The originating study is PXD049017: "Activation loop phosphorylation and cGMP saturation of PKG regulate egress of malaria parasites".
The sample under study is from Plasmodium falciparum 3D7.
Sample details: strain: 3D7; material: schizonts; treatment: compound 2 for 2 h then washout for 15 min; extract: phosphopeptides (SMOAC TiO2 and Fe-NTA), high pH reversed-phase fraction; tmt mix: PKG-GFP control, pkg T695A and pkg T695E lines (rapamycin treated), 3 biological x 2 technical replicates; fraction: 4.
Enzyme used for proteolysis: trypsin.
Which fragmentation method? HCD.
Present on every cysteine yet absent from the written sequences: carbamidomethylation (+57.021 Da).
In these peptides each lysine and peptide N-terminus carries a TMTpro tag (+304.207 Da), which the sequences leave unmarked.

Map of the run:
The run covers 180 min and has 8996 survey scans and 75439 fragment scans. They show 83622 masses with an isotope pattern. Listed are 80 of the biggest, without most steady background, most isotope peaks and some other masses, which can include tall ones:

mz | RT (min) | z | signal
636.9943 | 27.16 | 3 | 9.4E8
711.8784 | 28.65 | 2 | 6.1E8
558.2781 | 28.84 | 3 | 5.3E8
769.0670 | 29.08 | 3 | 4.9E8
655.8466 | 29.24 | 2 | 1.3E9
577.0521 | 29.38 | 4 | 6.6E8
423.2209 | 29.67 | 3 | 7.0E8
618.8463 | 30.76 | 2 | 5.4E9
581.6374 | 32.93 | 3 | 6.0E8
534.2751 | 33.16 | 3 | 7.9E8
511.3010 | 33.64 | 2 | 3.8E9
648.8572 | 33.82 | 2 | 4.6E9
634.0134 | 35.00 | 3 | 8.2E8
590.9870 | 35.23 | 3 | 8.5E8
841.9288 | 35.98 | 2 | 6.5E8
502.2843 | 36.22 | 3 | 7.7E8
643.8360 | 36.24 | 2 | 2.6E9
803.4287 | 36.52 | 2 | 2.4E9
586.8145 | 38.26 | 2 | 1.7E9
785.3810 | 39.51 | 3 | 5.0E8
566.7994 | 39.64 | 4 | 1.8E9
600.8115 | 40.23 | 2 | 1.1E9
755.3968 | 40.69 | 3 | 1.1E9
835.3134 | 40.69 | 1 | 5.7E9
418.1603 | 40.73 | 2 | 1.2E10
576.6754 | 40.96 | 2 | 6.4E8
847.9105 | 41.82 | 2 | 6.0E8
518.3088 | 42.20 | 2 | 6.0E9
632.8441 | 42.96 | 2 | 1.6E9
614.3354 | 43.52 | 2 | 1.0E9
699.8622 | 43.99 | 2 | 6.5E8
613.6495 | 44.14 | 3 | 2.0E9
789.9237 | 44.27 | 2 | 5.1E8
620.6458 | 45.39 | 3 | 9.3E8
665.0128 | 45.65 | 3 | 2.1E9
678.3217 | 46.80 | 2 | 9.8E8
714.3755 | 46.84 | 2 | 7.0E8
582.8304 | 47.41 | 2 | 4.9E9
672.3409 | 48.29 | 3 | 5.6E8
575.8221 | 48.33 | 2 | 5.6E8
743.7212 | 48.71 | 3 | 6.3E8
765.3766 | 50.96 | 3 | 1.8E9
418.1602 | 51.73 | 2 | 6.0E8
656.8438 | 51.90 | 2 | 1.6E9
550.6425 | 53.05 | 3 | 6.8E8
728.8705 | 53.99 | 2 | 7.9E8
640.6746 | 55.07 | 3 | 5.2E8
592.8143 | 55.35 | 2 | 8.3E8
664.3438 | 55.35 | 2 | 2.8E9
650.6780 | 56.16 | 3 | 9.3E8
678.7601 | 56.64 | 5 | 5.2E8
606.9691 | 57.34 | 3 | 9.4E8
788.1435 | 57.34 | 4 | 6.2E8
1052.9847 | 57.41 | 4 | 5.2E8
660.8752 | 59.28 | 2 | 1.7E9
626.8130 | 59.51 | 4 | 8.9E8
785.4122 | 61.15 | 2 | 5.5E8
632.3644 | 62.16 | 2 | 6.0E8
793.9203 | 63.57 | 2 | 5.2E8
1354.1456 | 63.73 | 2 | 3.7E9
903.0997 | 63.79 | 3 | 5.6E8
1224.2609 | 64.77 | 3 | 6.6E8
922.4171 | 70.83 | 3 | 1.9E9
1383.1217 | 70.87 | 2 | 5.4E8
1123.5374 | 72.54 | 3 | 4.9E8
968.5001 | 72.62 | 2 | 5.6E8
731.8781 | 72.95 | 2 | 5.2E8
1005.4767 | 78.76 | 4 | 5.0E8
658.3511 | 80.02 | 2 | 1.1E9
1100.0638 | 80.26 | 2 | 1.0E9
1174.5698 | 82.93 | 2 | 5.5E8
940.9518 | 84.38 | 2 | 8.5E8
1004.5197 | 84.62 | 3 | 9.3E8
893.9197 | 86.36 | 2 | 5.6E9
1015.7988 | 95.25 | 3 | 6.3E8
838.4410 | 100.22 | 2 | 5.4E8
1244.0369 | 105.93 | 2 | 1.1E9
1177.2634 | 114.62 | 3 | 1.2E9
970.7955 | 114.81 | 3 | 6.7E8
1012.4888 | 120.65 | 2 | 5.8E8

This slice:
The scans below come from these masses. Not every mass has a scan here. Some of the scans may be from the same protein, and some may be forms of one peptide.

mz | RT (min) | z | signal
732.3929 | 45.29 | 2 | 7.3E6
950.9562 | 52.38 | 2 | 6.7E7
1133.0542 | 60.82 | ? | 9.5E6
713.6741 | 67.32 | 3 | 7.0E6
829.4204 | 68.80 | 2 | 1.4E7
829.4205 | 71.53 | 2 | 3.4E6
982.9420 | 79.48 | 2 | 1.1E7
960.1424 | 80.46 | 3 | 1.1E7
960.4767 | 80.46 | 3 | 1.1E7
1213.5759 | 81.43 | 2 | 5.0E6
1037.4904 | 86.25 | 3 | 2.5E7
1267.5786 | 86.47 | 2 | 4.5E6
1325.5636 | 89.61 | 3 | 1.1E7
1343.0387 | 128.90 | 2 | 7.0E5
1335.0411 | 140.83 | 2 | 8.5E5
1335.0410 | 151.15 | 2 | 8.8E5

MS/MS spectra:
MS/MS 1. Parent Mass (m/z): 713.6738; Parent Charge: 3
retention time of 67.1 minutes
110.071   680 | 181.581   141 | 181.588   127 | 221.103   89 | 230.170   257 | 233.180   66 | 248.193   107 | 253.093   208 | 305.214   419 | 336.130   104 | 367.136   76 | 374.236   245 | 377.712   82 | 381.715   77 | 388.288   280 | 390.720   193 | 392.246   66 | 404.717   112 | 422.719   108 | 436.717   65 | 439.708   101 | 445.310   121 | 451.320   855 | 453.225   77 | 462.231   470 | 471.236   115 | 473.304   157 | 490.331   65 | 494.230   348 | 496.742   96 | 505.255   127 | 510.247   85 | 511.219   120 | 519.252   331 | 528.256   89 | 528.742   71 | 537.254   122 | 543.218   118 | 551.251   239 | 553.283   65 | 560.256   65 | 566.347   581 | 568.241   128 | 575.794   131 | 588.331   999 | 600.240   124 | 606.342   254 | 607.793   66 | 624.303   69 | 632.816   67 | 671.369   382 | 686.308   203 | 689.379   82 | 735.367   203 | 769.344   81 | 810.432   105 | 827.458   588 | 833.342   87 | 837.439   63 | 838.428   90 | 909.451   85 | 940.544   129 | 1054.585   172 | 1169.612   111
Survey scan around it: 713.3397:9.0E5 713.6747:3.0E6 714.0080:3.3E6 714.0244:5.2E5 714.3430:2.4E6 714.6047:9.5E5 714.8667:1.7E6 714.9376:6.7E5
Proposed peptide: S(+79.97)VDM(+15.99)HDNLNFDK (very strong)
Source protein: Cg7 protein (PF3D7_0709400, Q8IBZ5)
Matched peaks:
110.071   680 (Imm-H) | 181.581   141 (?) | 181.588   127 (?) | 221.103   89 (?) | 230.170   257 (?) | 233.180   66 (?) | 248.193   107 (?) | 253.093   208 (internal HD) | 305.214   419 (tag ion) | 336.130   104 (?) | 367.136   76 (internal HDN) | 374.236   245 (?) | 377.712   82 (?) | 381.715   77 (?) | 388.288   280 (?) | 390.720   193 (?) | 392.246   66 (?) | 404.717   112 (?) | 422.719   108 (?) | 436.717   65 (b5-H3PO4^2) | 439.708   101 (?) | 445.310   121 (?) | 451.320   855 (y1) | 453.225   77 (?) | 462.231   470 (?) | 471.236   115 (?) | 473.304   157 (b2-H3PO4) | 490.331   65 (?) | 494.230   348 (b6-H3PO4^2) | 496.742   96 (?) | 505.255   127 (?) | 510.247   85 (?) | 511.219   120 (?) | 519.252   331 (?) | 528.256   89 (?) | 528.742   71 (?) | 537.254   122 (?) | 543.218   118 (b6^2) | 551.251   239 (b7-H3PO4^2) | 553.283   65 (?) | 560.256   65 (?) | 566.347   581 (y2) | 568.241   128 (?) | 575.794   131 (?) | 588.331   999 (b3-H3PO4) | 600.240   124 (b7^2) | 606.342   254 (?) | 607.793   66 (b8-H3PO4^2) | 624.303   69 (?) | 632.816   67 (?) | 671.369   382 (?) | 686.308   203 (b3) | 689.379   82 (?) | 735.367   203 (b4-H3PO4) | 769.344   81 (b4-CH4SO) | 810.432   105 (y4-NH3) | 827.458   588 (y4) | 833.342   87 (b4) | 837.439   63 (?) | 838.428   90 (?) | 909.451   85 (?) | 940.544   129 (y5) | 1054.585   172 (y6) | 1169.612   111 (y7)

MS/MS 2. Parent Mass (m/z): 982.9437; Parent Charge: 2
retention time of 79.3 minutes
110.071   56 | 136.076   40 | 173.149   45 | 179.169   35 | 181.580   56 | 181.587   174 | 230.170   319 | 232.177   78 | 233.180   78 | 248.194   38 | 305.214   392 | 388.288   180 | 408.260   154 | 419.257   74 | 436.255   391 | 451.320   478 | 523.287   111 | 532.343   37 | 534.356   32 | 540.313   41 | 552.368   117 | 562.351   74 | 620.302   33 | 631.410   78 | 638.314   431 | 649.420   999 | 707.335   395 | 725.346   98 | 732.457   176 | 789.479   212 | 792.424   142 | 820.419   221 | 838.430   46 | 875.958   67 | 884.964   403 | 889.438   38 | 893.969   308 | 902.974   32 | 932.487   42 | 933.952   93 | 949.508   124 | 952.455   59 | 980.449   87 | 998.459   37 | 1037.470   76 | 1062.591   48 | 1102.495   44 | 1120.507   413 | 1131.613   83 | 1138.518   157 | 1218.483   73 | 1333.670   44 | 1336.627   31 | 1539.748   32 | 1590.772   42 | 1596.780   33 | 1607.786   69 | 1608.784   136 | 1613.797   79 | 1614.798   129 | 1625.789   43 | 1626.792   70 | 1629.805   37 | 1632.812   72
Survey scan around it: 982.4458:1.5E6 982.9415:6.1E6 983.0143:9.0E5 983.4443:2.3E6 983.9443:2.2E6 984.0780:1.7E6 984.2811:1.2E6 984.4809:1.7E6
Proposed peptide: MSDS(+79.97)ICGT(+79.97)PTK (very strong)
Source protein: Uncharacterized protein (PF3D7_1201900, Q8I626)
Matched peaks:
110.071   56 (?) | 136.076   40 (?) | 173.149   45 (?) | 179.169   35 (?) | 181.580   56 (?) | 181.587   174 (?) | 230.170   319 (?) | 232.177   78 (?) | 233.180   78 (?) | 248.194   38 (?) | 305.214   392 (tag ion) | 388.288   180 (?) | 408.260   154 (a1) | 419.257   74 (?) | 436.255   391 (b1) | 451.320   478 (y1) | 523.287   111 (b2) | 532.343   37 (?) | 534.356   32 (y2-H2O) | 540.313   41 (?) | 552.368   117 (y2) | 562.351   74 (?) | 620.302   33 (b3-H2O) | 631.410   78 (y3-H2O) | 638.314   431 (b3) | 649.420   999 (y3) | 707.335   395 (b4-H3PO4) | 725.346   98 (?) | 732.457   176 (y4-H3PO4) | 789.479   212 (y5-H3PO4) | 792.424   142 (?) | 820.419   221 (b5-H3PO4) | 838.430   46 (?) | 875.958   67 (?) | 884.964   403 (?) | 889.438   38 (?) | 893.969   308 (?) | 902.974   32 (?) | 932.487   42 (?) | 933.952   93 (p-H3PO4^2) | 949.508   124 (y6-H3PO4) | 952.455   59 (?) | 980.449   87 (b6-H3PO4) | 998.459   37 (?) | 1037.470   76 (b7-H3PO4) | 1062.591   48 (y7-H3PO4) | 1102.495   44 (?) | 1120.507   413 (?) | 1131.613   83 (?) | 1138.518   157 (?) | 1218.483   73 (b8-H3PO4) | 1333.670   44 (?) | 1336.627   31 (?) | 1539.748   32 (?) | 1590.772   42 (?) | 1596.780   33 (?) | 1607.786   69 (?) | 1608.784   136 (?) | 1613.797   79 (?) | 1614.798   129 (?) | 1625.789   43 (?) | 1626.792   70 (?) | 1629.805   37 (?) | 1632.812   72 (?)

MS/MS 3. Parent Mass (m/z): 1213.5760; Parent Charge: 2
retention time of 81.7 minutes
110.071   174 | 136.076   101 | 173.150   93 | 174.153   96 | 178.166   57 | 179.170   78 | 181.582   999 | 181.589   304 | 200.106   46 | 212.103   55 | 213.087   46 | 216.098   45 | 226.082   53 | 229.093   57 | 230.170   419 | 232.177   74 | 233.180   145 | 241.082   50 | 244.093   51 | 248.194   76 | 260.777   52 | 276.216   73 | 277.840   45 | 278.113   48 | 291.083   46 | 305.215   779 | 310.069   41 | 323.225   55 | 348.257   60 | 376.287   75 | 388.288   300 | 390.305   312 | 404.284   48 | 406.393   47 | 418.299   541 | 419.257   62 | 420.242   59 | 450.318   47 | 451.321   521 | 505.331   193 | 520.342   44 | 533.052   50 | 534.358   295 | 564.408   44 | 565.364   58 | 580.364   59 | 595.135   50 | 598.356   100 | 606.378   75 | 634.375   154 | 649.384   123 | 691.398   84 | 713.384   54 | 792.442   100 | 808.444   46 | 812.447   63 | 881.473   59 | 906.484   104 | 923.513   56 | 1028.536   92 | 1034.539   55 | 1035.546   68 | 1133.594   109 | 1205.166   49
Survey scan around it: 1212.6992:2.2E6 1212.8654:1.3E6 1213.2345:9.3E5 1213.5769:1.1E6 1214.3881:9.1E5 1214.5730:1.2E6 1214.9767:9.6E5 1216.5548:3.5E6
Proposed peptide: ISEGTNQTT(+79.97)FSYDM(+15.99)K (very weak) or ISEGTNQT(+79.97)TFSYDM(+15.99)K (very weak) or ISEGTNQTTFS(+79.97)YDM(+15.99)K (very weak) or ISEGTNQTTFSY(+79.97)DM(+15.99)K (very weak)
The doubt is over which residue is modified.
Source protein: Uncharacterized protein (PF3D7_1138700, Q8IHX8)
Matched peaks (best match):
110.071   174 (?) | 136.076   101 (Imm-Y) | 173.150   93 (?) | 174.153   96 (?) | 178.166   57 (?) | 179.170   78 (?) | 181.582   999 (?) | 181.589   304 (?) | 200.106   46 (?) | 212.103   55 (?) | 213.087   46 (?) | 216.098   45 (?) | 226.082   53 (?) | 229.093   57 (?) | 230.170   419 (?) | 232.177   74 (?) | 233.180   145 (?) | 241.082   50 (?) | 244.093   51 (?) | 248.194   76 (?) | 260.777   52 (?) | 276.216   73 (?) | 277.840   45 (?) | 278.113   48 (?) | 291.083   46 (?) | 305.215   779 (tag ion) | 310.069   41 (?) | 323.225   55 (?) | 348.257   60 (?) | 376.287   75 (?) | 388.288   300 (?) | 390.305   312 (a1) | 404.284   48 (?) | 406.393   47 (?) | 418.299   541 (b1) | 419.257   62 (?) | 420.242   59 (?) | 450.318   47 (?) | 451.321   521 (y1) | 505.331   193 (b2) | 520.342   44 (?) | 533.052   50 (?) | 534.358   295 (y2-CH4SO) | 564.408   44 (?) | 565.364   58 (?) | 580.364   59 (?) | 595.135   50 (?) | 598.356   100 (y2) | 606.378   75 (a3) | 634.375   154 (b3) | 649.384   123 (y3-CH4SO) | 691.398   84 (b4) | 713.384   54 (y3) | 792.442   100 (b5) | 808.444   46 (?) | 812.447   63 (y4-CH4SO) | 881.473   59 (?) | 906.484   104 (b6) | 923.513   56 (?) | 1028.536   92 (?) | 1034.539   55 (b7) | 1035.546   68 (b7 M+1) | 1133.594   109 (?) | 1205.166   49 (?)

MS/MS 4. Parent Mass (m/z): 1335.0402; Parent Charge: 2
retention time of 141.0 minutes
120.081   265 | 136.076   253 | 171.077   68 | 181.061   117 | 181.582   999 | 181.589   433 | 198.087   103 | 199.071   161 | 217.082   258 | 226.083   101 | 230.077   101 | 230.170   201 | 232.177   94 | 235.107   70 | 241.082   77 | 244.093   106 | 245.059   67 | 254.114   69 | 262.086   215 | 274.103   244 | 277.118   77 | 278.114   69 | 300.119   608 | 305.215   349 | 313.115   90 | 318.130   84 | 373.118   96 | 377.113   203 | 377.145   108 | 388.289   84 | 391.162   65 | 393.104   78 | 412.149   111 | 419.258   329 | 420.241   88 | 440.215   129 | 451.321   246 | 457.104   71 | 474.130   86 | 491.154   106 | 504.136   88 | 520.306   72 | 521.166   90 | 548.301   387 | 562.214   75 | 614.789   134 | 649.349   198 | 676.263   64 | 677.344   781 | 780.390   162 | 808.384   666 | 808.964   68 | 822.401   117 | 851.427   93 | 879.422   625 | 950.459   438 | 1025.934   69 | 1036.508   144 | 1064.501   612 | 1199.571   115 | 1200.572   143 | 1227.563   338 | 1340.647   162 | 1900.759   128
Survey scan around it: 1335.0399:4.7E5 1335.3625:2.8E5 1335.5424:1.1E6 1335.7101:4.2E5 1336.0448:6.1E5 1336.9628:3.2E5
Proposed peptide: NEEMAANYLFENM(+15.99)NDFTS(+79.97)E (strong) or NEEMAANYLFENM(+15.99)NDFT(+79.97)SE (very weak)
The doubt is over which residue is modified.
Source protein: UV excision repair protein RAD23 (PF3D7_1011700, Q8IJS8)
Matched peaks (best match):
120.081   265 (Imm-F) | 136.076   253 (Imm-Y) | 171.077   68 (?) | 181.061   117 (?) | 181.582   999 (?) | 181.589   433 (?) | 198.087   103 (?) | 199.071   161 (?) | 217.082   258 (y2-H3PO4) | 226.083   101 (internal EN-H2O) | 230.077   101 (internal ND) | 230.170   201 (?) | 232.177   94 (?) | 235.107   70 (?) | 241.082   77 (?) | 244.093   106 (internal EN) | 245.059   67 (?) | 254.114   69 (?) | 262.086   215 (internal NM(+15.99)) | 274.103   244 (?) | 277.118   77 (internal FE) | 278.114   69 (internal NY) | 300.119   608 (?) | 305.215   349 (tag ion) | 313.115   90 (?) | 318.130   84 (y3-H3PO4) | 373.118   96 (?) | 377.113   203 (internal M(+15.99)ND) | 377.145   108 (internal NDF) | 388.289   84 (?) | 391.162   65 (internal FEN) | 393.104   78 (?) | 412.149   111 (?) | 419.258   329 (b1) | 420.241   88 (?) | 440.215   129 (?) | 451.321   246 (?) | 457.104   71 (?) | 474.130   86 (?) | 491.154   106 (internal NM(+15.99)ND) | 504.136   88 (?) | 520.306   72 (a2) | 521.166   90 (?) | 548.301   387 (b2) | 562.214   75 (?) | 614.789   134 (?) | 649.349   198 (a3) | 676.263   64 (?) | 677.344   781 (b3) | 780.390   162 (a4) | 808.384   666 (b4) | 808.964   68 (?) | 822.401   117 (?) | 851.427   93 (a5) | 879.422   625 (b5) | 950.459   438 (b6) | 1025.934   69 (?) | 1036.508   144 (a7) | 1064.501   612 (b7) | 1199.571   115 (a8) | 1200.572   143 (a8 M+1) | 1227.563   338 (b8) | 1340.647   162 (b9) | 1900.759   128 (?)

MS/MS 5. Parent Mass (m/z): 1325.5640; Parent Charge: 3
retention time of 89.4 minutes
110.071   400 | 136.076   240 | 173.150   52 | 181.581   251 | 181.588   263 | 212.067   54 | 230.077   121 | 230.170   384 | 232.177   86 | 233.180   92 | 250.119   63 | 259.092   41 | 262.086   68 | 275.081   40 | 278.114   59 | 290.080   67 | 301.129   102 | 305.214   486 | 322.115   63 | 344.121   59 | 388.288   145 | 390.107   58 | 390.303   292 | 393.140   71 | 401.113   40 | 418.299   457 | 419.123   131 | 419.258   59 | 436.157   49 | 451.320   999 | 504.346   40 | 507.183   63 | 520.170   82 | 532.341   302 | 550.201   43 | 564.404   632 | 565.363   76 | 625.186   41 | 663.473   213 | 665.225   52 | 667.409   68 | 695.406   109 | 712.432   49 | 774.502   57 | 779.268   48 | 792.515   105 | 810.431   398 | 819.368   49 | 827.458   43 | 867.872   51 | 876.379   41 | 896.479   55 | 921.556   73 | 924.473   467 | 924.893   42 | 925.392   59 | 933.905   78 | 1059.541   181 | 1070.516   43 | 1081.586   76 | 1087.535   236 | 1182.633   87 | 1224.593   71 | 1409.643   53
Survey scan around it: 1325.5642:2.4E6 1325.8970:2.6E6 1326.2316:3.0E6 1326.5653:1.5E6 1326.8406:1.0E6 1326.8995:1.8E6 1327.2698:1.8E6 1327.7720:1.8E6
Proposed peptide: INYDNYHS(+79.97)DNNDNYCNDNYTCEEVLK (very strong)
Source protein: Cg7 protein (PF3D7_0709400, Q8IBZ5)
Matched peaks:
110.071   400 (Imm-H) | 136.076   240 (Imm-Y) | 173.150   52 (?) | 181.581   251 (?) | 181.588   263 (?) | 212.067   54 (?) | 230.077   121 (internal DN) | 230.170   384 (?) | 232.177   86 (?) | 233.180   92 (?) | 250.119   63 (internal NY-CO) | 259.092   41 (internal EE) | 262.086   68 (internal TC) | 275.081   40 (internal CN) | 278.114   59 (internal NY) | 290.080   67 (internal CE) | 301.129   102 (internal YH) | 305.214   486 (tag ion) | 322.115   63 (?) | 344.121   59 (internal DNN) | 388.288   145 (?) | 390.107   58 (internal CND) | 390.303   292 (a1) | 393.140   71 (internal NYD) | 401.113   40 (internal CEE-H2O) | 418.299   457 (b1) | 419.123   131 (internal CEE) | 419.258   59 (?) | 436.157   49 (?) | 451.320   999 (y1) | 504.346   40 (a2) | 507.183   63 (internal NYDN) | 520.170   82 (internal TCEE) | 532.341   302 (b2) | 550.201   43 (?) | 564.404   632 (y2) | 565.363   76 (?) | 625.186   41 (?) | 663.473   213 (y3) | 665.225   52 (?) | 667.409   68 (a3) | 695.406   109 (b3) | 712.432   49 (?) | 774.502   57 (y4-H2O) | 779.268   48 (?) | 792.515   105 (y4) | 810.431   398 (b4) | 819.368   49 (?) | 827.458   43 (?) | 867.872   51 (?) | 876.379   41 (b12-H3PO4^2) | 896.479   55 (a5) | 921.556   73 (y5) | 924.473   467 (b5) | 924.893   42 (?) | 925.392   59 (?) | 933.905   78 (?) | 1059.541   181 (a6) | 1070.516   43 (b6-NH3) | 1081.586   76 (y6) | 1087.535   236 (b6) | 1182.633   87 (y7) | 1224.593   71 (b7) | 1409.643   53 (?)

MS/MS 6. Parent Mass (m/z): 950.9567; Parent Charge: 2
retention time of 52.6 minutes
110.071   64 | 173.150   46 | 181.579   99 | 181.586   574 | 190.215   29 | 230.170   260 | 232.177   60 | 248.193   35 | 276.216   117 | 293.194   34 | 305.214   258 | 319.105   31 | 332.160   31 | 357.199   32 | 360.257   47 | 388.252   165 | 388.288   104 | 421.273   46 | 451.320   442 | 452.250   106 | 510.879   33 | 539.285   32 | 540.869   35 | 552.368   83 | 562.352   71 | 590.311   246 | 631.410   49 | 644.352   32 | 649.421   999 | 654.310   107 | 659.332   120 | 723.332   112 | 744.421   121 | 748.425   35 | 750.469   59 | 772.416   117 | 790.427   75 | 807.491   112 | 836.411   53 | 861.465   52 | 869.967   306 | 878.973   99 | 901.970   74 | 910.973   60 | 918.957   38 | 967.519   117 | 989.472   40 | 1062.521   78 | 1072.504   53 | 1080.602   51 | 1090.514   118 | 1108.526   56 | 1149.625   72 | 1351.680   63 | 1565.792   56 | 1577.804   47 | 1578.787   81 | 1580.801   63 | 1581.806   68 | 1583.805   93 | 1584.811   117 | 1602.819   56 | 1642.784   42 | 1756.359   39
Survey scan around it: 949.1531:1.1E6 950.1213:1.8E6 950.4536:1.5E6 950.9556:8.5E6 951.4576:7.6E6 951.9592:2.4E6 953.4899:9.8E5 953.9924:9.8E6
Relative to scan 2, this peptide measures about 63.97 Da lighter. Shared peaks include that scan's y1, y2 and y3.
Proposed peptide: M(+15.99)SDS(+79.97)ICGTPTK (very strong)
Source protein: Uncharacterized protein (PF3D7_1201900, Q8I626)
Matched peaks:
110.071   64 (?) | 173.150   46 (?) | 181.579   99 (?) | 181.586   574 (?) | 190.215   29 (?) | 230.170   260 (?) | 232.177   60 (?) | 248.193   35 (?) | 276.216   117 (?) | 293.194   34 (?) | 305.214   258 (tag ion) | 319.105   31 (internal CGT) | 332.160   31 (?) | 357.199   32 (?) | 360.257   47 (?) | 388.252   165 (?) | 388.288   104 (?) | 421.273   46 (?) | 451.320   442 (y1) | 452.250   106 (b1) | 510.879   33 (?) | 539.285   32 (b2) | 540.869   35 (?) | 552.368   83 (y2) | 562.352   71 (?) | 590.311   246 (b3-CH4SO) | 631.410   49 (y3-H2O) | 644.352   32 (?) | 649.421   999 (y3) | 654.310   107 (b3) | 659.332   120 (?) | 723.332   112 (b4-H3PO4) | 744.421   121 (?) | 748.425   35 (?) | 750.469   59 (y4) | 772.416   117 (?) | 790.427   75 (?) | 807.491   112 (y5) | 836.411   53 (b5-H3PO4) | 861.465   52 (?) | 869.967   306 (?) | 878.973   99 (?) | 901.970   74 (p-H3PO4^2) | 910.973   60 (?) | 918.957   38 (p-CH4SO^2) | 967.519   117 (y6) | 989.472   40 (?) | 1062.521   78 (?) | 1072.504   53 (?) | 1080.602   51 (y7) | 1090.514   118 (?) | 1108.526   56 (?) | 1149.625   72 (y8-H3PO4) | 1351.680   63 (y10-H3PO4) | 1565.792   56 (?) | 1577.804   47 (?) | 1578.787   81 (?) | 1580.801   63 (?) | 1581.806   68 (?) | 1583.805   93 (?) | 1584.811   117 (?) | 1602.819   56 (?) | 1642.784   42 (?) | 1756.359   39 (?)

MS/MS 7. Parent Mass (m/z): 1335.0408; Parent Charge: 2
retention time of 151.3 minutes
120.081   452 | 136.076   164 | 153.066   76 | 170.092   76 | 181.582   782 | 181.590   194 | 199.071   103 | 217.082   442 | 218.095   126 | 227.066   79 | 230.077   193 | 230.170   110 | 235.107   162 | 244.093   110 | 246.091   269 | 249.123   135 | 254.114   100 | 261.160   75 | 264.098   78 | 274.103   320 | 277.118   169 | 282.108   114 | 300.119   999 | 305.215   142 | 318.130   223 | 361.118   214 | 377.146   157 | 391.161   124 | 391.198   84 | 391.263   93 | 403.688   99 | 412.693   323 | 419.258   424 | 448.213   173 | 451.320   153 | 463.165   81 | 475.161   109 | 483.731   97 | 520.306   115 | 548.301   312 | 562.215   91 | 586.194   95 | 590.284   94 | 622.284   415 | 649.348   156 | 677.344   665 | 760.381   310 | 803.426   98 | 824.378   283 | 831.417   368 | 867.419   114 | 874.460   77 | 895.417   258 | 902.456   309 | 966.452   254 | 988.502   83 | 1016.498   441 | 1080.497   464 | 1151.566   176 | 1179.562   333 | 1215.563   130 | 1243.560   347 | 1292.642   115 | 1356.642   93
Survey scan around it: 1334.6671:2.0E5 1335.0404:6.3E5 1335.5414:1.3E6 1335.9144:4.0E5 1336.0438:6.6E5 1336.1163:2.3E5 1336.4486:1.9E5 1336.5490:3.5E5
Same precursor as scan 4, but 10 min later. A modification may sit on another residue here, which would move the fragments between the two sites. Shared peaks include scan 4's b1, b2 and b3.
Proposed peptide: NEEM(+15.99)AANYLFENMNDFTS(+79.97)E (strong)
Source protein: UV excision repair protein RAD23 (PF3D7_1011700, Q8IJS8)
Matched peaks:
120.081   452 (Imm-F) | 136.076   164 (Imm-Y) | 153.066   76 (?) | 170.092   76 (?) | 181.582   782 (?) | 181.590   194 (?) | 199.071   103 (?) | 217.082   442 (y2-H3PO4) | 218.095   126 (?) | 227.066   79 (?) | 230.077   193 (?) | 230.170   110 (?) | 235.107   162 (?) | 244.093   110 (?) | 246.091   269 (?) | 249.123   135 (?) | 254.114   100 (?) | 261.160   75 (?) | 264.098   78 (?) | 274.103   320 (?) | 277.118   169 (?) | 282.108   114 (?) | 300.119   999 (?) | 305.215   142 (tag ion) | 318.130   223 (y3-H3PO4) | 361.118   214 (internal MND) | 377.146   157 (internal NDF) | 391.161   124 (internal FEN) | 391.198   84 (internal NYL) | 391.263   93 (a1) | 403.688   99 (?) | 412.693   323 (?) | 419.258   424 (b1) | 448.213   173 (?) | 451.320   153 (?) | 463.165   81 (?) | 475.161   109 (internal NMND) | 483.731   97 (?) | 520.306   115 (a2) | 548.301   312 (b2) | 562.215   91 (?) | 586.194   95 (?) | 590.284   94 (?) | 622.284   415 (?) | 649.348   156 (a3) | 677.344   665 (b3) | 760.381   310 (b4-CH4SO) | 803.426   98 (?) | 824.378   283 (b4) | 831.417   368 (b5-CH4SO) | 867.419   114 (a5) | 874.460   77 (?) | 895.417   258 (b5) | 902.456   309 (b6-CH4SO) | 966.452   254 (b6) | 988.502   83 (?) | 1016.498   441 (b7-CH4SO) | 1080.497   464 (b7) | 1151.566   176 (?) | 1179.562   333 (b8-CH4SO) | 1215.563   130 (a8) | 1243.560   347 (b8) | 1292.642   115 (b9-CH4SO) | 1356.642   93 (b9)

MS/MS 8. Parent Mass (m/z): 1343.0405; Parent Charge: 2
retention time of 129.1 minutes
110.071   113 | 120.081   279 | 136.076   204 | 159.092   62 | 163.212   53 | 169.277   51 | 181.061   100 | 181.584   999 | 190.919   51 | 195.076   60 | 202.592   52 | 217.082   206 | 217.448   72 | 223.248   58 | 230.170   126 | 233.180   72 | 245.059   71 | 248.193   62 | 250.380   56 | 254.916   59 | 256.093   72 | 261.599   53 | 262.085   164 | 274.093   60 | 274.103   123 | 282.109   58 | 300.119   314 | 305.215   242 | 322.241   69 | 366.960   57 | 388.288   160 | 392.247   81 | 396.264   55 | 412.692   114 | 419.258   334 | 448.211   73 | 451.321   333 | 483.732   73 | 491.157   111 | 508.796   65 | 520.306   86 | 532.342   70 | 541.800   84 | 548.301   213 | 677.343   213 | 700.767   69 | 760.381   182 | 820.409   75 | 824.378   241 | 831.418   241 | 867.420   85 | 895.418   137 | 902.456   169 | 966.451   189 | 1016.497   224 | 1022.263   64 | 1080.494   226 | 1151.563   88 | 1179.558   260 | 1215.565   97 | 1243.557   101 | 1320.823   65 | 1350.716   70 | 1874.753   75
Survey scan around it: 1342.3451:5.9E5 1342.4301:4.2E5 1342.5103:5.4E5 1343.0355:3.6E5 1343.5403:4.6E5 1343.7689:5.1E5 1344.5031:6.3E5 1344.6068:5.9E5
Against scan 7, this peptide measures about 16.00 Da heavier. The peaks in common include that scan's b1, b2, b3, b4, b5, b6, b7 and b8.
Proposed peptide: NEEM(+15.99)AANYLFENM(+15.99)NDFTS(+79.97)E (strong) or NEEM(+15.99)AANYLFENM(+15.99)NDFT(+79.97)SE (very weak)
The doubt is over which residue is modified.
Source protein: UV excision repair protein RAD23 (PF3D7_1011700, Q8IJS8)
Matched peaks (best match):
110.071   113 (?) | 120.081   279 (Imm-F) | 136.076   204 (Imm-Y) | 159.092   62 (?) | 163.212   53 (?) | 169.277   51 (?) | 181.061   100 (?) | 181.584   999 (?) | 190.919   51 (?) | 195.076   60 (?) | 202.592   52 (?) | 217.082   206 (y2-H3PO4) | 217.448   72 (?) | 223.248   58 (?) | 230.170   126 (?) | 233.180   72 (?) | 245.059   71 (?) | 248.193   62 (?) | 250.380   56 (?) | 254.916   59 (?) | 256.093   72 (?) | 261.599   53 (?) | 262.085   164 (?) | 274.093   60 (?) | 274.103   123 (?) | 282.109   58 (?) | 300.119   314 (?) | 305.215   242 (tag ion) | 322.241   69 (?) | 366.960   57 (?) | 388.288   160 (?) | 392.247   81 (?) | 396.264   55 (?) | 412.692   114 (?) | 419.258   334 (b1) | 448.211   73 (?) | 451.321   333 (?) | 483.732   73 (?) | 491.157   111 (internal NM(+15.99)ND) | 508.796   65 (?) | 520.306   86 (a2) | 532.342   70 (?) | 541.800   84 (?) | 548.301   213 (b2) | 677.343   213 (b3) | 700.767   69 (?) | 760.381   182 (b4-CH4SO) | 820.409   75 (?) | 824.378   241 (b4) | 831.418   241 (b5-CH4SO) | 867.420   85 (a5) | 895.418   137 (b5) | 902.456   169 (b6-CH4SO) | 966.451   189 (b6) | 1016.497   224 (b7-CH4SO) | 1022.263   64 (?) | 1080.494   226 (b7) | 1151.563   88 (?) | 1179.558   260 (b8-CH4SO) | 1215.565   97 (a8) | 1243.557   101 (b8) | 1320.823   65 (?) | 1350.716   70 (?) | 1874.753   75 (?)

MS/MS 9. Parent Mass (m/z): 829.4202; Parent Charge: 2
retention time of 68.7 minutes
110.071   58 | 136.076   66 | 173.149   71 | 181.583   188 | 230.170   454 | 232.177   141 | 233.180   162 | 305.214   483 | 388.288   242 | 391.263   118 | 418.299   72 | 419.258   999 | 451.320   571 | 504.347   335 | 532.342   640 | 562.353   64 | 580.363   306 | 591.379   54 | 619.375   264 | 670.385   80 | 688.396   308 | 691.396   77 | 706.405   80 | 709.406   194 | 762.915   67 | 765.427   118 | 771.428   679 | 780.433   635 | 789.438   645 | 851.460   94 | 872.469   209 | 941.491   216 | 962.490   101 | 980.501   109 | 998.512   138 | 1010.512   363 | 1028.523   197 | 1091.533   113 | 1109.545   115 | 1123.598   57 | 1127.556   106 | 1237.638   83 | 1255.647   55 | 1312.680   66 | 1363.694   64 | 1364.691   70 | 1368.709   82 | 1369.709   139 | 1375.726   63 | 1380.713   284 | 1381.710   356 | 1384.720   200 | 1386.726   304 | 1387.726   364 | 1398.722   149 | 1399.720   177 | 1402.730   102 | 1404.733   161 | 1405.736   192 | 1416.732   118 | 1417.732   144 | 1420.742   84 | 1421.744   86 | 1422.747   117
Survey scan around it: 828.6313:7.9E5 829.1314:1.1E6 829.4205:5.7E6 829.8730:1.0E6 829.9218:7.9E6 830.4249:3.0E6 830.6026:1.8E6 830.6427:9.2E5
Proposed peptide: NLSS(+79.97)YEEK (very strong)
Source protein: Cg7 protein (PF3D7_0709400, Q8IBZ5)
Matched peaks:
110.071   58 (?) | 136.076   66 (Imm-Y) | 173.149   71 (?) | 181.583   188 (?) | 230.170   454 (?) | 232.177   141 (?) | 233.180   162 (?) | 305.214   483 (tag ion) | 388.288   242 (?) | 391.263   118 (a1) | 418.299   72 (?) | 419.258   999 (b1) | 451.320   571 (y1) | 504.347   335 (a2) | 532.342   640 (b2) | 562.353   64 (y2-H2O) | 580.363   306 (y2) | 591.379   54 (a3) | 619.375   264 (b3) | 670.385   80 (?) | 688.396   308 (b4-H3PO4) | 691.396   77 (y3-H2O) | 706.405   80 (?) | 709.406   194 (y3) | 762.915   67 (?) | 765.427   118 (?) | 771.428   679 (?) | 780.433   635 (p-H3PO4^2) | 789.438   645 (?) | 851.460   94 (b5-H3PO4) | 872.469   209 (y4) | 941.491   216 (y5-H3PO4) | 962.490   101 (?) | 980.501   109 (b6-H3PO4) | 998.512   138 (?) | 1010.512   363 (?) | 1028.523   197 (y6-H3PO4) | 1091.533   113 (?) | 1109.545   115 (b7-H3PO4) | 1123.598   57 (?) | 1127.556   106 (?) | 1237.638   83 (?) | 1255.647   55 (?) | 1312.680   66 (?) | 1363.694   64 (?) | 1364.691   70 (?) | 1368.709   82 (?) | 1369.709   139 (?) | 1375.726   63 (?) | 1380.713   284 (?) | 1381.710   356 (?) | 1384.720   200 (?) | 1386.726   304 (?) | 1387.726   364 (?) | 1398.722   149 (?) | 1399.720   177 (?) | 1402.730   102 (?) | 1404.733   161 (?) | 1405.736   192 (?) | 1416.732   118 (?) | 1417.732   144 (?) | 1420.742   84 (?) | 1421.744   86 (?) | 1422.747   117 (?)

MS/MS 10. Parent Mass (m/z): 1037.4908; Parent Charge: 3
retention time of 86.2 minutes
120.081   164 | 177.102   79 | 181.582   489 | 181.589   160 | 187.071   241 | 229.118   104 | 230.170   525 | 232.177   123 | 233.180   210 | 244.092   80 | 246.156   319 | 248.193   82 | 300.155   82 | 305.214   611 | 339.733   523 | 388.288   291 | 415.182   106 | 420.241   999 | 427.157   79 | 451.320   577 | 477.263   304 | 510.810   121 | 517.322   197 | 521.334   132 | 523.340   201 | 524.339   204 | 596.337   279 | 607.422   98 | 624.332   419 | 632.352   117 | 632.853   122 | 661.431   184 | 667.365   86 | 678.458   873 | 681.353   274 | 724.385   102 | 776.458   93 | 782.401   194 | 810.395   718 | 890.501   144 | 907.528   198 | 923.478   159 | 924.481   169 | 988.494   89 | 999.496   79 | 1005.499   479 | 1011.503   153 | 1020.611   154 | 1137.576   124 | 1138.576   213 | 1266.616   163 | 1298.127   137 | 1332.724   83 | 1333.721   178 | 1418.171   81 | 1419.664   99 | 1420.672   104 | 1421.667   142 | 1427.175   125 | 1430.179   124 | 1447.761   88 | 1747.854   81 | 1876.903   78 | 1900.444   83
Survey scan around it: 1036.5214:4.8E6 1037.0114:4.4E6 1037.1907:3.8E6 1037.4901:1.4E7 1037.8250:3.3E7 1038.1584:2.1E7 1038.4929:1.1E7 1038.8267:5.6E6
Proposed peptide: DGFGELDVEGENNS(+79.97)NEINDARK (very strong)
Source protein: Uncharacterized protein (PF3D7_1201900, Q8I626)
Matched peaks:
120.081   164 (Imm-F) | 177.102   79 (?) | 181.582   489 (?) | 181.589   160 (?) | 187.071   241 (internal GE) | 229.118   104 (internal LD) | 230.170   525 (?) | 232.177   123 (?) | 233.180   210 (?) | 244.092   80 (internal EN) | 246.156   319 (?) | 248.193   82 (?) | 300.155   82 (internal GEL) | 305.214   611 (tag ion) | 339.733   523 (y3^2) | 388.288   291 (?) | 415.182   106 (internal GELD) | 420.241   999 (b1) | 427.157   79 (?) | 451.320   577 (y1) | 477.263   304 (b2) | 510.810   121 (y6^2) | 517.322   197 (?) | 521.334   132 (?) | 523.340   201 (?) | 524.339   204 (?) | 596.337   279 (a3) | 607.422   98 (y2) | 624.332   419 (b3) | 632.352   117 (y8^2) | 632.853   122 (y8^2 M+1) | 661.431   184 (y3-NH3) | 667.365   86 (?) | 678.458   873 (y3) | 681.353   274 (b4) | 724.385   102 (?) | 776.458   93 (y4-NH3) | 782.401   194 (a5) | 810.395   718 (b5) | 890.501   144 (y5-NH3) | 907.528   198 (y5) | 923.478   159 (b6) | 924.481   169 (b6 M+1) | 988.494   89 (?) | 999.496   79 (?) | 1005.499   479 (?) | 1011.503   153 (?) | 1020.611   154 (y6) | 1137.576   124 (b8) | 1138.576   213 (?) | 1266.616   163 (b9) | 1298.127   137 (?) | 1332.724   83 (y9-H3PO4) | 1333.721   178 (?) | 1418.171   81 (?) | 1419.664   99 (?) | 1420.672   104 (?) | 1421.667   142 (?) | 1427.175   125 (?) | 1430.179   124 (?) | 1447.761   88 (?) | 1747.854   81 (?) | 1876.903   78 (?) | 1900.444   83 (?)

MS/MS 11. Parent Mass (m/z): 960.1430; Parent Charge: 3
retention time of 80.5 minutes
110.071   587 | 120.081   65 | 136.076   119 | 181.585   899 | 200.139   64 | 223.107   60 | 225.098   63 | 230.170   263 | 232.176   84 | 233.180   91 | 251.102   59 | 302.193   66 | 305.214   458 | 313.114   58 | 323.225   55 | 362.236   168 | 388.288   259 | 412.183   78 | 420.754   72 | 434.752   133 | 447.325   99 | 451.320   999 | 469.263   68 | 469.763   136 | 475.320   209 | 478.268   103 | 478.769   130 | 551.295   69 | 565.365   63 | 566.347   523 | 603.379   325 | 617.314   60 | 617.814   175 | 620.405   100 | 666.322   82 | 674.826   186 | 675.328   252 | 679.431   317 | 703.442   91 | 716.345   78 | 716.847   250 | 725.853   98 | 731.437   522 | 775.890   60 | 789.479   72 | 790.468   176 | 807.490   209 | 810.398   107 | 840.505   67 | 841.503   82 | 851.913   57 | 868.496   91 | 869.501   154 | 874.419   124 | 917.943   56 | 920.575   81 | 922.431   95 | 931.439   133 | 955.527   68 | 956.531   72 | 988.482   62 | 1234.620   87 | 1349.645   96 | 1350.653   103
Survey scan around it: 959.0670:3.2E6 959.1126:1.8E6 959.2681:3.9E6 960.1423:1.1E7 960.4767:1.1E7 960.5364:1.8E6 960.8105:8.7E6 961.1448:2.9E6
Proposed peptide: GIQQHSYDDT(+79.97)VSENIQLDK (strong) or GIQQHSYDDTVS(+79.97)ENIQLDK (very weak)
The doubt is over which residue is modified.
Source protein: GTPase-activating protein, putative (PF3D7_1473100, Q8IKA7)
Matched peaks (best match):
110.071   587 (Imm-H) | 120.081   65 (?) | 136.076   119 (Imm-Y) | 181.585   899 (?) | 200.139   64 (?) | 223.107   60 (internal SY-CO) | 225.098   63 (internal HS) | 230.170   263 (?) | 232.176   84 (?) | 233.180   91 (?) | 251.102   59 (internal SY) | 302.193   66 (?) | 305.214   458 (tag ion) | 313.114   58 (?) | 323.225   55 (?) | 362.236   168 (b1) | 388.288   259 (?) | 412.183   78 (?) | 420.754   72 (?) | 434.752   133 (b5^2) | 447.325   99 (a2) | 451.320   999 (y1) | 469.263   68 (b6-H2O^2) | 469.763   136 (?) | 475.320   209 (b2) | 478.268   103 (b6^2) | 478.769   130 (?) | 551.295   69 (?) | 565.365   63 (?) | 566.347   523 (y2) | 603.379   325 (b3) | 617.314   60 (b8^2) | 617.814   175 (?) | 620.405   100 (?) | 666.322   82 (?) | 674.826   186 (b9^2) | 675.328   252 (b9^2 M+1) | 679.431   317 (y3) | 703.442   91 (a4) | 716.345   78 (b10-H3PO4^2) | 716.847   250 (?) | 725.853   98 (?) | 731.437   522 (b4) | 775.890   60 (?) | 789.479   72 (y4-H2O) | 790.468   176 (y4-NH3) | 807.490   209 (y4) | 810.398   107 (?) | 840.505   67 (a5) | 841.503   82 (?) | 851.913   57 (?) | 868.496   91 (b5) | 869.501   154 (?) | 874.419   124 (?) | 917.943   56 (?) | 920.575   81 (y5) | 922.431   95 (?) | 931.439   133 (?) | 955.527   68 (b6) | 956.531   72 (b6 M+1) | 988.482   62 (?) | 1234.620   87 (?) | 1349.645   96 (?) | 1350.653   103 (?)

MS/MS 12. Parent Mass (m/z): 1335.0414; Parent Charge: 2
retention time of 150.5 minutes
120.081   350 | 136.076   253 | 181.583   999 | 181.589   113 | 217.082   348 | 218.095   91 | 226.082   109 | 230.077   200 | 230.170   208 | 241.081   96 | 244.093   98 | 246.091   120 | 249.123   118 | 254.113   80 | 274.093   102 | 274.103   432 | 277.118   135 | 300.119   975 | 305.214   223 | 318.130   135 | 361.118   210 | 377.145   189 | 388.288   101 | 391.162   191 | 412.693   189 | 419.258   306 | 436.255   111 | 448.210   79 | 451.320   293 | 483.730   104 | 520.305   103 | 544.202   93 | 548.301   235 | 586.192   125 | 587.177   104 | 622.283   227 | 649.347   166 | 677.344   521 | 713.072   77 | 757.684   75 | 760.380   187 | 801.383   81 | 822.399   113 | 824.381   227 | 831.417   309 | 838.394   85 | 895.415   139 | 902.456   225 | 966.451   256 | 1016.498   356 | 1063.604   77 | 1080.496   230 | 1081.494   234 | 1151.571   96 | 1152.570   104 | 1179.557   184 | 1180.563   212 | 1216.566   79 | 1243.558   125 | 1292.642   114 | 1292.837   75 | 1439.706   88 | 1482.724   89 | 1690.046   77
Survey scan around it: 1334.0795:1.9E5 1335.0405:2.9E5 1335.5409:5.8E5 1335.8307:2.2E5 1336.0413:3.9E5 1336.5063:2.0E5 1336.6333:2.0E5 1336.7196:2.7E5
The same precursor as scan 7. Recurring here: scan 7's b1, b2, b3, b4, b5, b6, b7 and b8.
Proposed peptide: NEEM(+15.99)AANYLFENMNDFTS(+79.97)E (strong) or NEEM(+15.99)AANYLFENMNDFT(+79.97)SE (very weak)
The doubt is over which residue is modified.
Source protein: UV excision repair protein RAD23 (PF3D7_1011700, Q8IJS8)
Matched peaks (best match):
120.081   350 (Imm-F) | 136.076   253 (Imm-Y) | 181.583   999 (?) | 181.589   113 (?) | 217.082   348 (y2-H3PO4) | 218.095   91 (?) | 226.082   109 (?) | 230.077   200 (?) | 230.170   208 (?) | 241.081   96 (?) | 244.093   98 (?) | 246.091   120 (?) | 249.123   118 (?) | 254.113   80 (?) | 274.093   102 (?) | 274.103   432 (?) | 277.118   135 (?) | 300.119   975 (?) | 305.214   223 (tag ion) | 318.130   135 (y3-H3PO4) | 361.118   210 (internal MND) | 377.145   189 (internal NDF) | 388.288   101 (?) | 391.162   191 (internal FEN) | 412.693   189 (?) | 419.258   306 (b1) | 436.255   111 (?) | 448.210   79 (?) | 451.320   293 (?) | 483.730   104 (?) | 520.305   103 (a2) | 544.202   93 (?) | 548.301   235 (b2) | 586.192   125 (?) | 587.177   104 (?) | 622.283   227 (?) | 649.347   166 (a3) | 677.344   521 (b3) | 713.072   77 (?) | 757.684   75 (?) | 760.380   187 (b4-CH4SO) | 801.383   81 (?) | 822.399   113 (?) | 824.381   227 (b4) | 831.417   309 (b5-CH4SO) | 838.394   85 (?) | 895.415   139 (b5) | 902.456   225 (b6-CH4SO) | 966.451   256 (b6) | 1016.498   356 (b7-CH4SO) | 1063.604   77 (?) | 1080.496   230 (b7) | 1081.494   234 (b7 M+1) | 1151.571   96 (?) | 1152.570   104 (?) | 1179.557   184 (b8-CH4SO) | 1180.563   212 (b8-CH4SO M+1) | 1216.566   79 (?) | 1243.558   125 (b8) | 1292.642   114 (b9-CH4SO) | 1292.837   75 (?) | 1439.706   88 (b10-CH4SO) | 1482.724   89 (?) | 1690.046   77 (?)

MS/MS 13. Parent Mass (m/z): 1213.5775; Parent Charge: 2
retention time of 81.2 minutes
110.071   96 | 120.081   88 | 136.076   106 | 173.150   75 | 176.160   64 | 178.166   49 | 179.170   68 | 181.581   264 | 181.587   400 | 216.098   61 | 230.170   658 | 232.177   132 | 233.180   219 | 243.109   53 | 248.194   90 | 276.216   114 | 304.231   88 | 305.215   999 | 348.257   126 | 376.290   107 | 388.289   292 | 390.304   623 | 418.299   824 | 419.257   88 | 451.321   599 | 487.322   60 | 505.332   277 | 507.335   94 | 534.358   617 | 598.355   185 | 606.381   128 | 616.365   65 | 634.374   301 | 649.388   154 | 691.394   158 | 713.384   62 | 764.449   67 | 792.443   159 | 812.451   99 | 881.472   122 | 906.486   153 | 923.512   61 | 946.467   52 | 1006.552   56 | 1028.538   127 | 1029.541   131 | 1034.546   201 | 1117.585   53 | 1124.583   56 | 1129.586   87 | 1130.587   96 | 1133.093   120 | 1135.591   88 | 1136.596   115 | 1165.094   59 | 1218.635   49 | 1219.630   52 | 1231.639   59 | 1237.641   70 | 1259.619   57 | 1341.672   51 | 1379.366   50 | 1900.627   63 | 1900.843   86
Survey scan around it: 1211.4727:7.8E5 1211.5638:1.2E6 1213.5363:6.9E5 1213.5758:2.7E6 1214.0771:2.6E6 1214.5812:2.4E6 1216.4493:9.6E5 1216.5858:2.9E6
Proposed peptide: ISEGTNQTTFS(+79.97)YDM(+15.99)K (weak) or ISEGTNQTT(+79.97)FSYDM(+15.99)K (very weak) or ISEGTNQTTFSY(+79.97)DM(+15.99)K (very weak)
The doubt is over which residue is modified.
Source protein: Uncharacterized protein (PF3D7_1138700, Q8IHX8)
Matched peaks (best match):
110.071   96 (?) | 120.081   88 (Imm-F) | 136.076   106 (Imm-Y) | 173.150   75 (?) | 176.160   64 (?) | 178.166   49 (?) | 179.170   68 (?) | 181.581   264 (?) | 181.587   400 (?) | 216.098   61 (?) | 230.170   658 (?) | 232.177   132 (?) | 233.180   219 (?) | 243.109   53 (?) | 248.194   90 (?) | 276.216   114 (?) | 304.231   88 (?) | 305.215   999 (tag ion) | 348.257   126 (?) | 376.290   107 (?) | 388.289   292 (?) | 390.304   623 (a1) | 418.299   824 (b1) | 419.257   88 (?) | 451.321   599 (y1) | 487.322   60 (b2-H2O) | 505.332   277 (b2) | 507.335   94 (?) | 534.358   617 (y2-CH4SO) | 598.355   185 (y2) | 606.381   128 (a3) | 616.365   65 (b3-H2O) | 634.374   301 (b3) | 649.388   154 (y3-CH4SO) | 691.394   158 (b4) | 713.384   62 (y3) | 764.449   67 (a5) | 792.443   159 (b5) | 812.451   99 (y4-CH4SO) | 881.472   122 (?) | 906.486   153 (b6) | 923.512   61 (?) | 946.467   52 (?) | 1006.552   56 (a7) | 1028.538   127 (?) | 1029.541   131 (?) | 1034.546   201 (b7) | 1117.585   53 (b8-H2O) | 1124.583   56 (?) | 1129.586   87 (?) | 1130.587   96 (?) | 1133.093   120 (?) | 1135.591   88 (b8) | 1136.596   115 (b8 M+1) | 1165.094   59 (?) | 1218.635   49 (b9-H2O) | 1219.630   52 (b9-H2O M+1) | 1231.639   59 (?) | 1237.641   70 (?) | 1259.619   57 (?) | 1341.672   51 (?) | 1379.366   50 (?) | 1900.627   63 (?) | 1900.843   86 (?)

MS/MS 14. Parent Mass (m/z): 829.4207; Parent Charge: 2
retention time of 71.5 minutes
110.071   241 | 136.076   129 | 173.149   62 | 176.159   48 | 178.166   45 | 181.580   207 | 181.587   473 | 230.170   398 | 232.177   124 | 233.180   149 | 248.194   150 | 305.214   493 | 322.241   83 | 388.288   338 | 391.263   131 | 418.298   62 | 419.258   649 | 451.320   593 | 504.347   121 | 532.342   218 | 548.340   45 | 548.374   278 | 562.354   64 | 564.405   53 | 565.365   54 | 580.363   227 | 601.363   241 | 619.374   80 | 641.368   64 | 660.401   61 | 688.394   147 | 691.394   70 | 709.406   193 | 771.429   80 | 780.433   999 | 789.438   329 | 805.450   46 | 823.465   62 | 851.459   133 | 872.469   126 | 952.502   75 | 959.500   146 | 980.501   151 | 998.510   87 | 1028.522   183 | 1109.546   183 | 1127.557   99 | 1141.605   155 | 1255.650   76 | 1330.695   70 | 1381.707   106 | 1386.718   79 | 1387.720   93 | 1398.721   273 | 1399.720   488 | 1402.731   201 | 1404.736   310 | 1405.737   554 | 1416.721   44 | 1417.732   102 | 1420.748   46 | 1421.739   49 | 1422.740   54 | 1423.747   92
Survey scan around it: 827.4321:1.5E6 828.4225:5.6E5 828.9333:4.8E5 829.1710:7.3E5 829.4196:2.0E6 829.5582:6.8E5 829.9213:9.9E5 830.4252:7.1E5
The same precursor as scan 9, but 3 min later. A modification may sit on another residue here, which would move the fragments between the two sites. The peaks in common include scan 9's b1, b2, y1, y2, y3 and y4.
Proposed peptide: NLS(+79.97)SYEEK (weak) or NLSS(+79.97)YEEK (weak)
The doubt is over which residue is modified.
Source protein: Cg7 protein (PF3D7_0709400, Q8IBZ5)
Matched peaks (best match):
110.071   241 (?) | 136.076   129 (Imm-Y) | 173.149   62 (?) | 176.159   48 (?) | 178.166   45 (?) | 181.580   207 (?) | 181.587   473 (?) | 230.170   398 (?) | 232.177   124 (?) | 233.180   149 (?) | 248.194   150 (?) | 305.214   493 (tag ion) | 322.241   83 (?) | 388.288   338 (?) | 391.263   131 (a1) | 418.298   62 (?) | 419.258   649 (b1) | 451.320   593 (y1) | 504.347   121 (a2) | 532.342   218 (b2) | 548.340   45 (?) | 548.374   278 (?) | 562.354   64 (y2-H2O) | 564.405   53 (?) | 565.365   54 (?) | 580.363   227 (y2) | 601.363   241 (b3-H3PO4) | 619.374   80 (?) | 641.368   64 (?) | 660.401   61 (?) | 688.394   147 (b4-H3PO4) | 691.394   70 (y3-H2O) | 709.406   193 (y3) | 771.429   80 (?) | 780.433   999 (p-H3PO4^2) | 789.438   329 (?) | 805.450   46 (?) | 823.465   62 (?) | 851.459   133 (b5-H3PO4) | 872.469   126 (y4) | 952.502   75 (?) | 959.500   146 (y5) | 980.501   151 (b6-H3PO4) | 998.510   87 (?) | 1028.522   183 (y6-H3PO4) | 1109.546   183 (b7-H3PO4) | 1127.557   99 (?) | 1141.605   155 (y7-H3PO4) | 1255.650   76 (?) | 1330.695   70 (?) | 1381.707   106 (?) | 1386.718   79 (?) | 1387.720   93 (?) | 1398.721   273 (?) | 1399.720   488 (?) | 1402.731   201 (?) | 1404.736   310 (?) | 1405.737   554 (?) | 1416.721   44 (?) | 1417.732   102 (?) | 1420.748   46 (?) | 1421.739   49 (?) | 1422.740   54 (?) | 1423.747   92 (?)

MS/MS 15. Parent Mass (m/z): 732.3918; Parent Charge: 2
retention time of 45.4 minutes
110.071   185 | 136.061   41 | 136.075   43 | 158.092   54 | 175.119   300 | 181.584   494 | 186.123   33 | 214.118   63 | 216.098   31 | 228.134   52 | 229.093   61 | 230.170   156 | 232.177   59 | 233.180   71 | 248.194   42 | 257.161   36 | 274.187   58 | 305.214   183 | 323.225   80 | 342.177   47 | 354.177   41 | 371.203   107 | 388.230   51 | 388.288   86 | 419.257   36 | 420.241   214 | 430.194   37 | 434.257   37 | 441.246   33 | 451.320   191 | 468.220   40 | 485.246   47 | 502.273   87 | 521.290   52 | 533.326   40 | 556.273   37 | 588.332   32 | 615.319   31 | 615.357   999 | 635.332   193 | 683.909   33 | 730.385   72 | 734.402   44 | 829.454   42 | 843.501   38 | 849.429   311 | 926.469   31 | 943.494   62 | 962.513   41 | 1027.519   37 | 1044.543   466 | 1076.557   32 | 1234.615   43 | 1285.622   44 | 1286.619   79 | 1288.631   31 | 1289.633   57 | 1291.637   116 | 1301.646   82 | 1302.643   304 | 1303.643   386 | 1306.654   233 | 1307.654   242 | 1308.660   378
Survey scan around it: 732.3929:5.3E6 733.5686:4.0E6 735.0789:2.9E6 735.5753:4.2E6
Proposed peptide: DTNVDLNNVR (very strong)
Source protein: T-complex protein 1 subunit delta (PF3D7_1357800, C0H5I7)
Matched peaks:
110.071   185 (?) | 136.061   41 (?) | 136.075   43 (?) | 158.092   54 (y1-NH3) | 175.119   300 (y1) | 181.584   494 (?) | 186.123   33 (internal NV-CO) | 214.118   63 (internal NV) | 216.098   31 (internal TN) | 228.134   52 (internal LN) | 229.093   61 (internal NN) | 230.170   156 (?) | 232.177   59 (?) | 233.180   71 (?) | 248.194   42 (?) | 257.161   36 (y2-NH3) | 274.187   58 (y2) | 305.214   183 (tag ion) | 323.225   80 (?) | 342.177   47 (internal LNN) | 354.177   41 (?) | 371.203   107 (y3-NH3) | 388.230   51 (y3) | 388.288   86 (?) | 419.257   36 (?) | 420.241   214 (b1) | 430.194   37 (internal TNVD) | 434.257   37 (?) | 441.246   33 (internal LNNV) | 451.320   191 (?) | 468.220   40 (?) | 485.246   47 (y4-NH3) | 502.273   87 (y4) | 521.290   52 (b2) | 533.326   40 (?) | 556.273   37 (?) | 588.332   32 (?) | 615.319   31 (?) | 615.357   999 (y5) | 635.332   193 (b3) | 683.909   33 (?) | 730.385   72 (y6) | 734.402   44 (b4) | 829.454   42 (y7) | 843.501   38 (?) | 849.429   311 (b5) | 926.469   31 (y8-NH3) | 943.494   62 (y8) | 962.513   41 (b6) | 1027.519   37 (y9-NH3) | 1044.543   466 (y9) | 1076.557   32 (b7) | 1234.615   43 (?) | 1285.622   44 (?) | 1286.619   79 (?) | 1288.631   31 (?) | 1289.633   57 (?) | 1291.637   116 (?) | 1301.646   82 (?) | 1302.643   304 (?) | 1303.643   386 (?) | 1306.654   233 (?) | 1307.654   242 (?) | 1308.660   378 (?)

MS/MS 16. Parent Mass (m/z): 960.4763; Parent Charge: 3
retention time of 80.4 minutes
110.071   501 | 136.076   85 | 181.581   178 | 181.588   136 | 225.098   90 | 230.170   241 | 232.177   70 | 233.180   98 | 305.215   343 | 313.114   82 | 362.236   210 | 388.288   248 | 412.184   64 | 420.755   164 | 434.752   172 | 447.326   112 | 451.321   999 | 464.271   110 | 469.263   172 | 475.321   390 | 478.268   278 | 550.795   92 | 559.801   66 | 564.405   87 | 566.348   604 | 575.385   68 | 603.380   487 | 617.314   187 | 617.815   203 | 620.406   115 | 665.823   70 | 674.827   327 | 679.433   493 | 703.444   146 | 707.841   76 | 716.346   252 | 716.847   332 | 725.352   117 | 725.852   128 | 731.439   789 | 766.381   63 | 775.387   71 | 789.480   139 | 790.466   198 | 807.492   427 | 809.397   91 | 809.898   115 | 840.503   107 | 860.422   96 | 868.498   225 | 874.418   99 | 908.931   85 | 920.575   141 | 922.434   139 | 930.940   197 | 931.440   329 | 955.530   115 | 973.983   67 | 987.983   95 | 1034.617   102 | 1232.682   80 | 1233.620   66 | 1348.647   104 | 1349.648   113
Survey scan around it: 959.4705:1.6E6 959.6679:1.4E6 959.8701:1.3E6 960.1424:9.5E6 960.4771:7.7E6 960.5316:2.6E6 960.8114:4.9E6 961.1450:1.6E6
Proposed peptide: GIQQHSYDDTVS(+79.97)ENIQLDK isolated at M+1 (moderate) or GIQQHSYDDT(+79.97)VSENIQLDK isolated at M+1 (very weak)
The doubt is over which residue is modified.
Source protein: GTPase-activating protein, putative (PF3D7_1473100, Q8IKA7)
Matched peaks (best match):
110.071   501 (Imm-H) | 136.076   85 (Imm-Y) | 181.581   178 (?) | 181.588   136 (?) | 225.098   90 (internal HS) | 230.170   241 (?) | 232.177   70 (?) | 233.180   98 (?) | 305.215   343 (tag ion) | 313.114   82 (?) | 362.236   210 (b1) | 388.288   248 (?) | 412.184   64 (?) | 420.755   164 (?) | 434.752   172 (b5^2) | 447.326   112 (a2) | 451.321   999 (y1) | 464.271   110 (?) | 469.263   172 (b6-H2O^2) | 475.321   390 (b2) | 478.268   278 (b6^2) | 550.795   92 (b7-H2O^2) | 559.801   66 (b7^2) | 564.405   87 (?) | 566.348   604 (y2) | 575.385   68 (a3) | 603.380   487 (b3) | 617.314   187 (b8^2) | 617.815   203 (b8^2 M+1) | 620.406   115 (?) | 665.823   70 (?) | 674.827   327 (b9^2) | 679.433   493 (y3) | 703.444   146 (a4) | 707.841   76 (?) | 716.346   252 (b10-H2O^2) | 716.847   332 (b10-H2O^2 M+1) | 725.352   117 (b10^2) | 725.852   128 (b10^2 M+1) | 731.439   789 (b4) | 766.381   63 (?) | 775.387   71 (?) | 789.480   139 (y4-H2O) | 790.466   198 (y4-NH3) | 807.492   427 (y4) | 809.397   91 (b12-H3PO4^2) | 809.898   115 (b12-H3PO4^2 M+1) | 840.503   107 (a5) | 860.422   96 (?) | 868.498   225 (b5) | 874.418   99 (?) | 908.931   85 (?) | 920.575   141 (y5) | 922.434   139 (?) | 930.940   197 (b14-H3PO4^2) | 931.440   329 (b14-H3PO4^2 M+1) | 955.530   115 (b6) | 973.983   67 (?) | 987.983   95 (?) | 1034.617   102 (y6) | 1232.682   80 (y8-H3PO4) | 1233.620   66 (b8) | 1348.647   104 (b9) | 1349.648   113 (b9 M+1)

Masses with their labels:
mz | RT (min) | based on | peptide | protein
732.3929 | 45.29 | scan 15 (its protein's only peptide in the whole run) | DTNVDLNNVR | T-complex protein 1 subunit delta (C0H5I7) (rests on one peptide)
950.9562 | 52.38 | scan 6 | M(+15.99)SDS(+79.97)ICGTPTK | Uncharacterized protein (Q8I626)
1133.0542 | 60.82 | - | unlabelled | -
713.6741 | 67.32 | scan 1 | S(+79.97)VDM(+15.99)HDNLNFDK | Cg7 protein (Q8IBZ5)
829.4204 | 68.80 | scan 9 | NLSS(+79.97)YEEK | Cg7 protein (Q8IBZ5)
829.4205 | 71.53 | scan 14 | NLS(+79.97)SYEEK (site uncertain) | Cg7 protein (Q8IBZ5)
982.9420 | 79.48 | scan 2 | MSDS(+79.97)ICGT(+79.97)PTK | Uncharacterized protein (Q8I626)
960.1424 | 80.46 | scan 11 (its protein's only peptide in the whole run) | GIQQHSYDDT(+79.97)VSENIQLDK (site uncertain) | GTPase-activating protein, putative (Q8IKA7) (rests on one peptide)
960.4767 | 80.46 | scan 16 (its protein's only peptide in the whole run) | GIQQHSYDDTVS(+79.97)ENIQLDK isolated at M+1 (site uncertain) | GTPase-activating protein, putative (Q8IKA7) (rests on one peptide)
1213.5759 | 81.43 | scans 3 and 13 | ISEGTNQTTFS(+79.97)YDM(+15.99)K (site uncertain) | Uncharacterized protein (Q8IHX8)
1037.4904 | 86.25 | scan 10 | DGFGELDVEGENNS(+79.97)NEINDARK | Uncharacterized protein (Q8I626)
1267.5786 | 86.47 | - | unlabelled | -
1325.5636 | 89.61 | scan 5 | INYDNYHS(+79.97)DNNDNYCNDNYTCEEVLK | Cg7 protein (Q8IBZ5)
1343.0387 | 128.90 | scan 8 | NEEM(+15.99)AANYLFENM(+15.99)NDFTS(+79.97)E (site uncertain) | UV excision repair protein RAD23 (Q8IJS8)
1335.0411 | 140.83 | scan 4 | NEEMAANYLFENM(+15.99)NDFTS(+79.97)E (site uncertain) | UV excision repair protein RAD23 (Q8IJS8)
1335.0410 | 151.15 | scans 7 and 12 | NEEM(+15.99)AANYLFENMNDFTS(+79.97)E | UV excision repair protein RAD23 (Q8IJS8)

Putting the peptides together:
- Scans 1, 5, 9 and 14: 3 peptides of Cg7 protein (PF3D7_0709400, Q8IBZ5). These scans cover residues 138-163, 168-175 and 187-198 of its 1281 residues.
- Scans 2, 6 and 10: 2 peptides of Uncharacterized protein (PF3D7_1201900, Q8I626). These scans cover residues 73-105 of its 207 residues.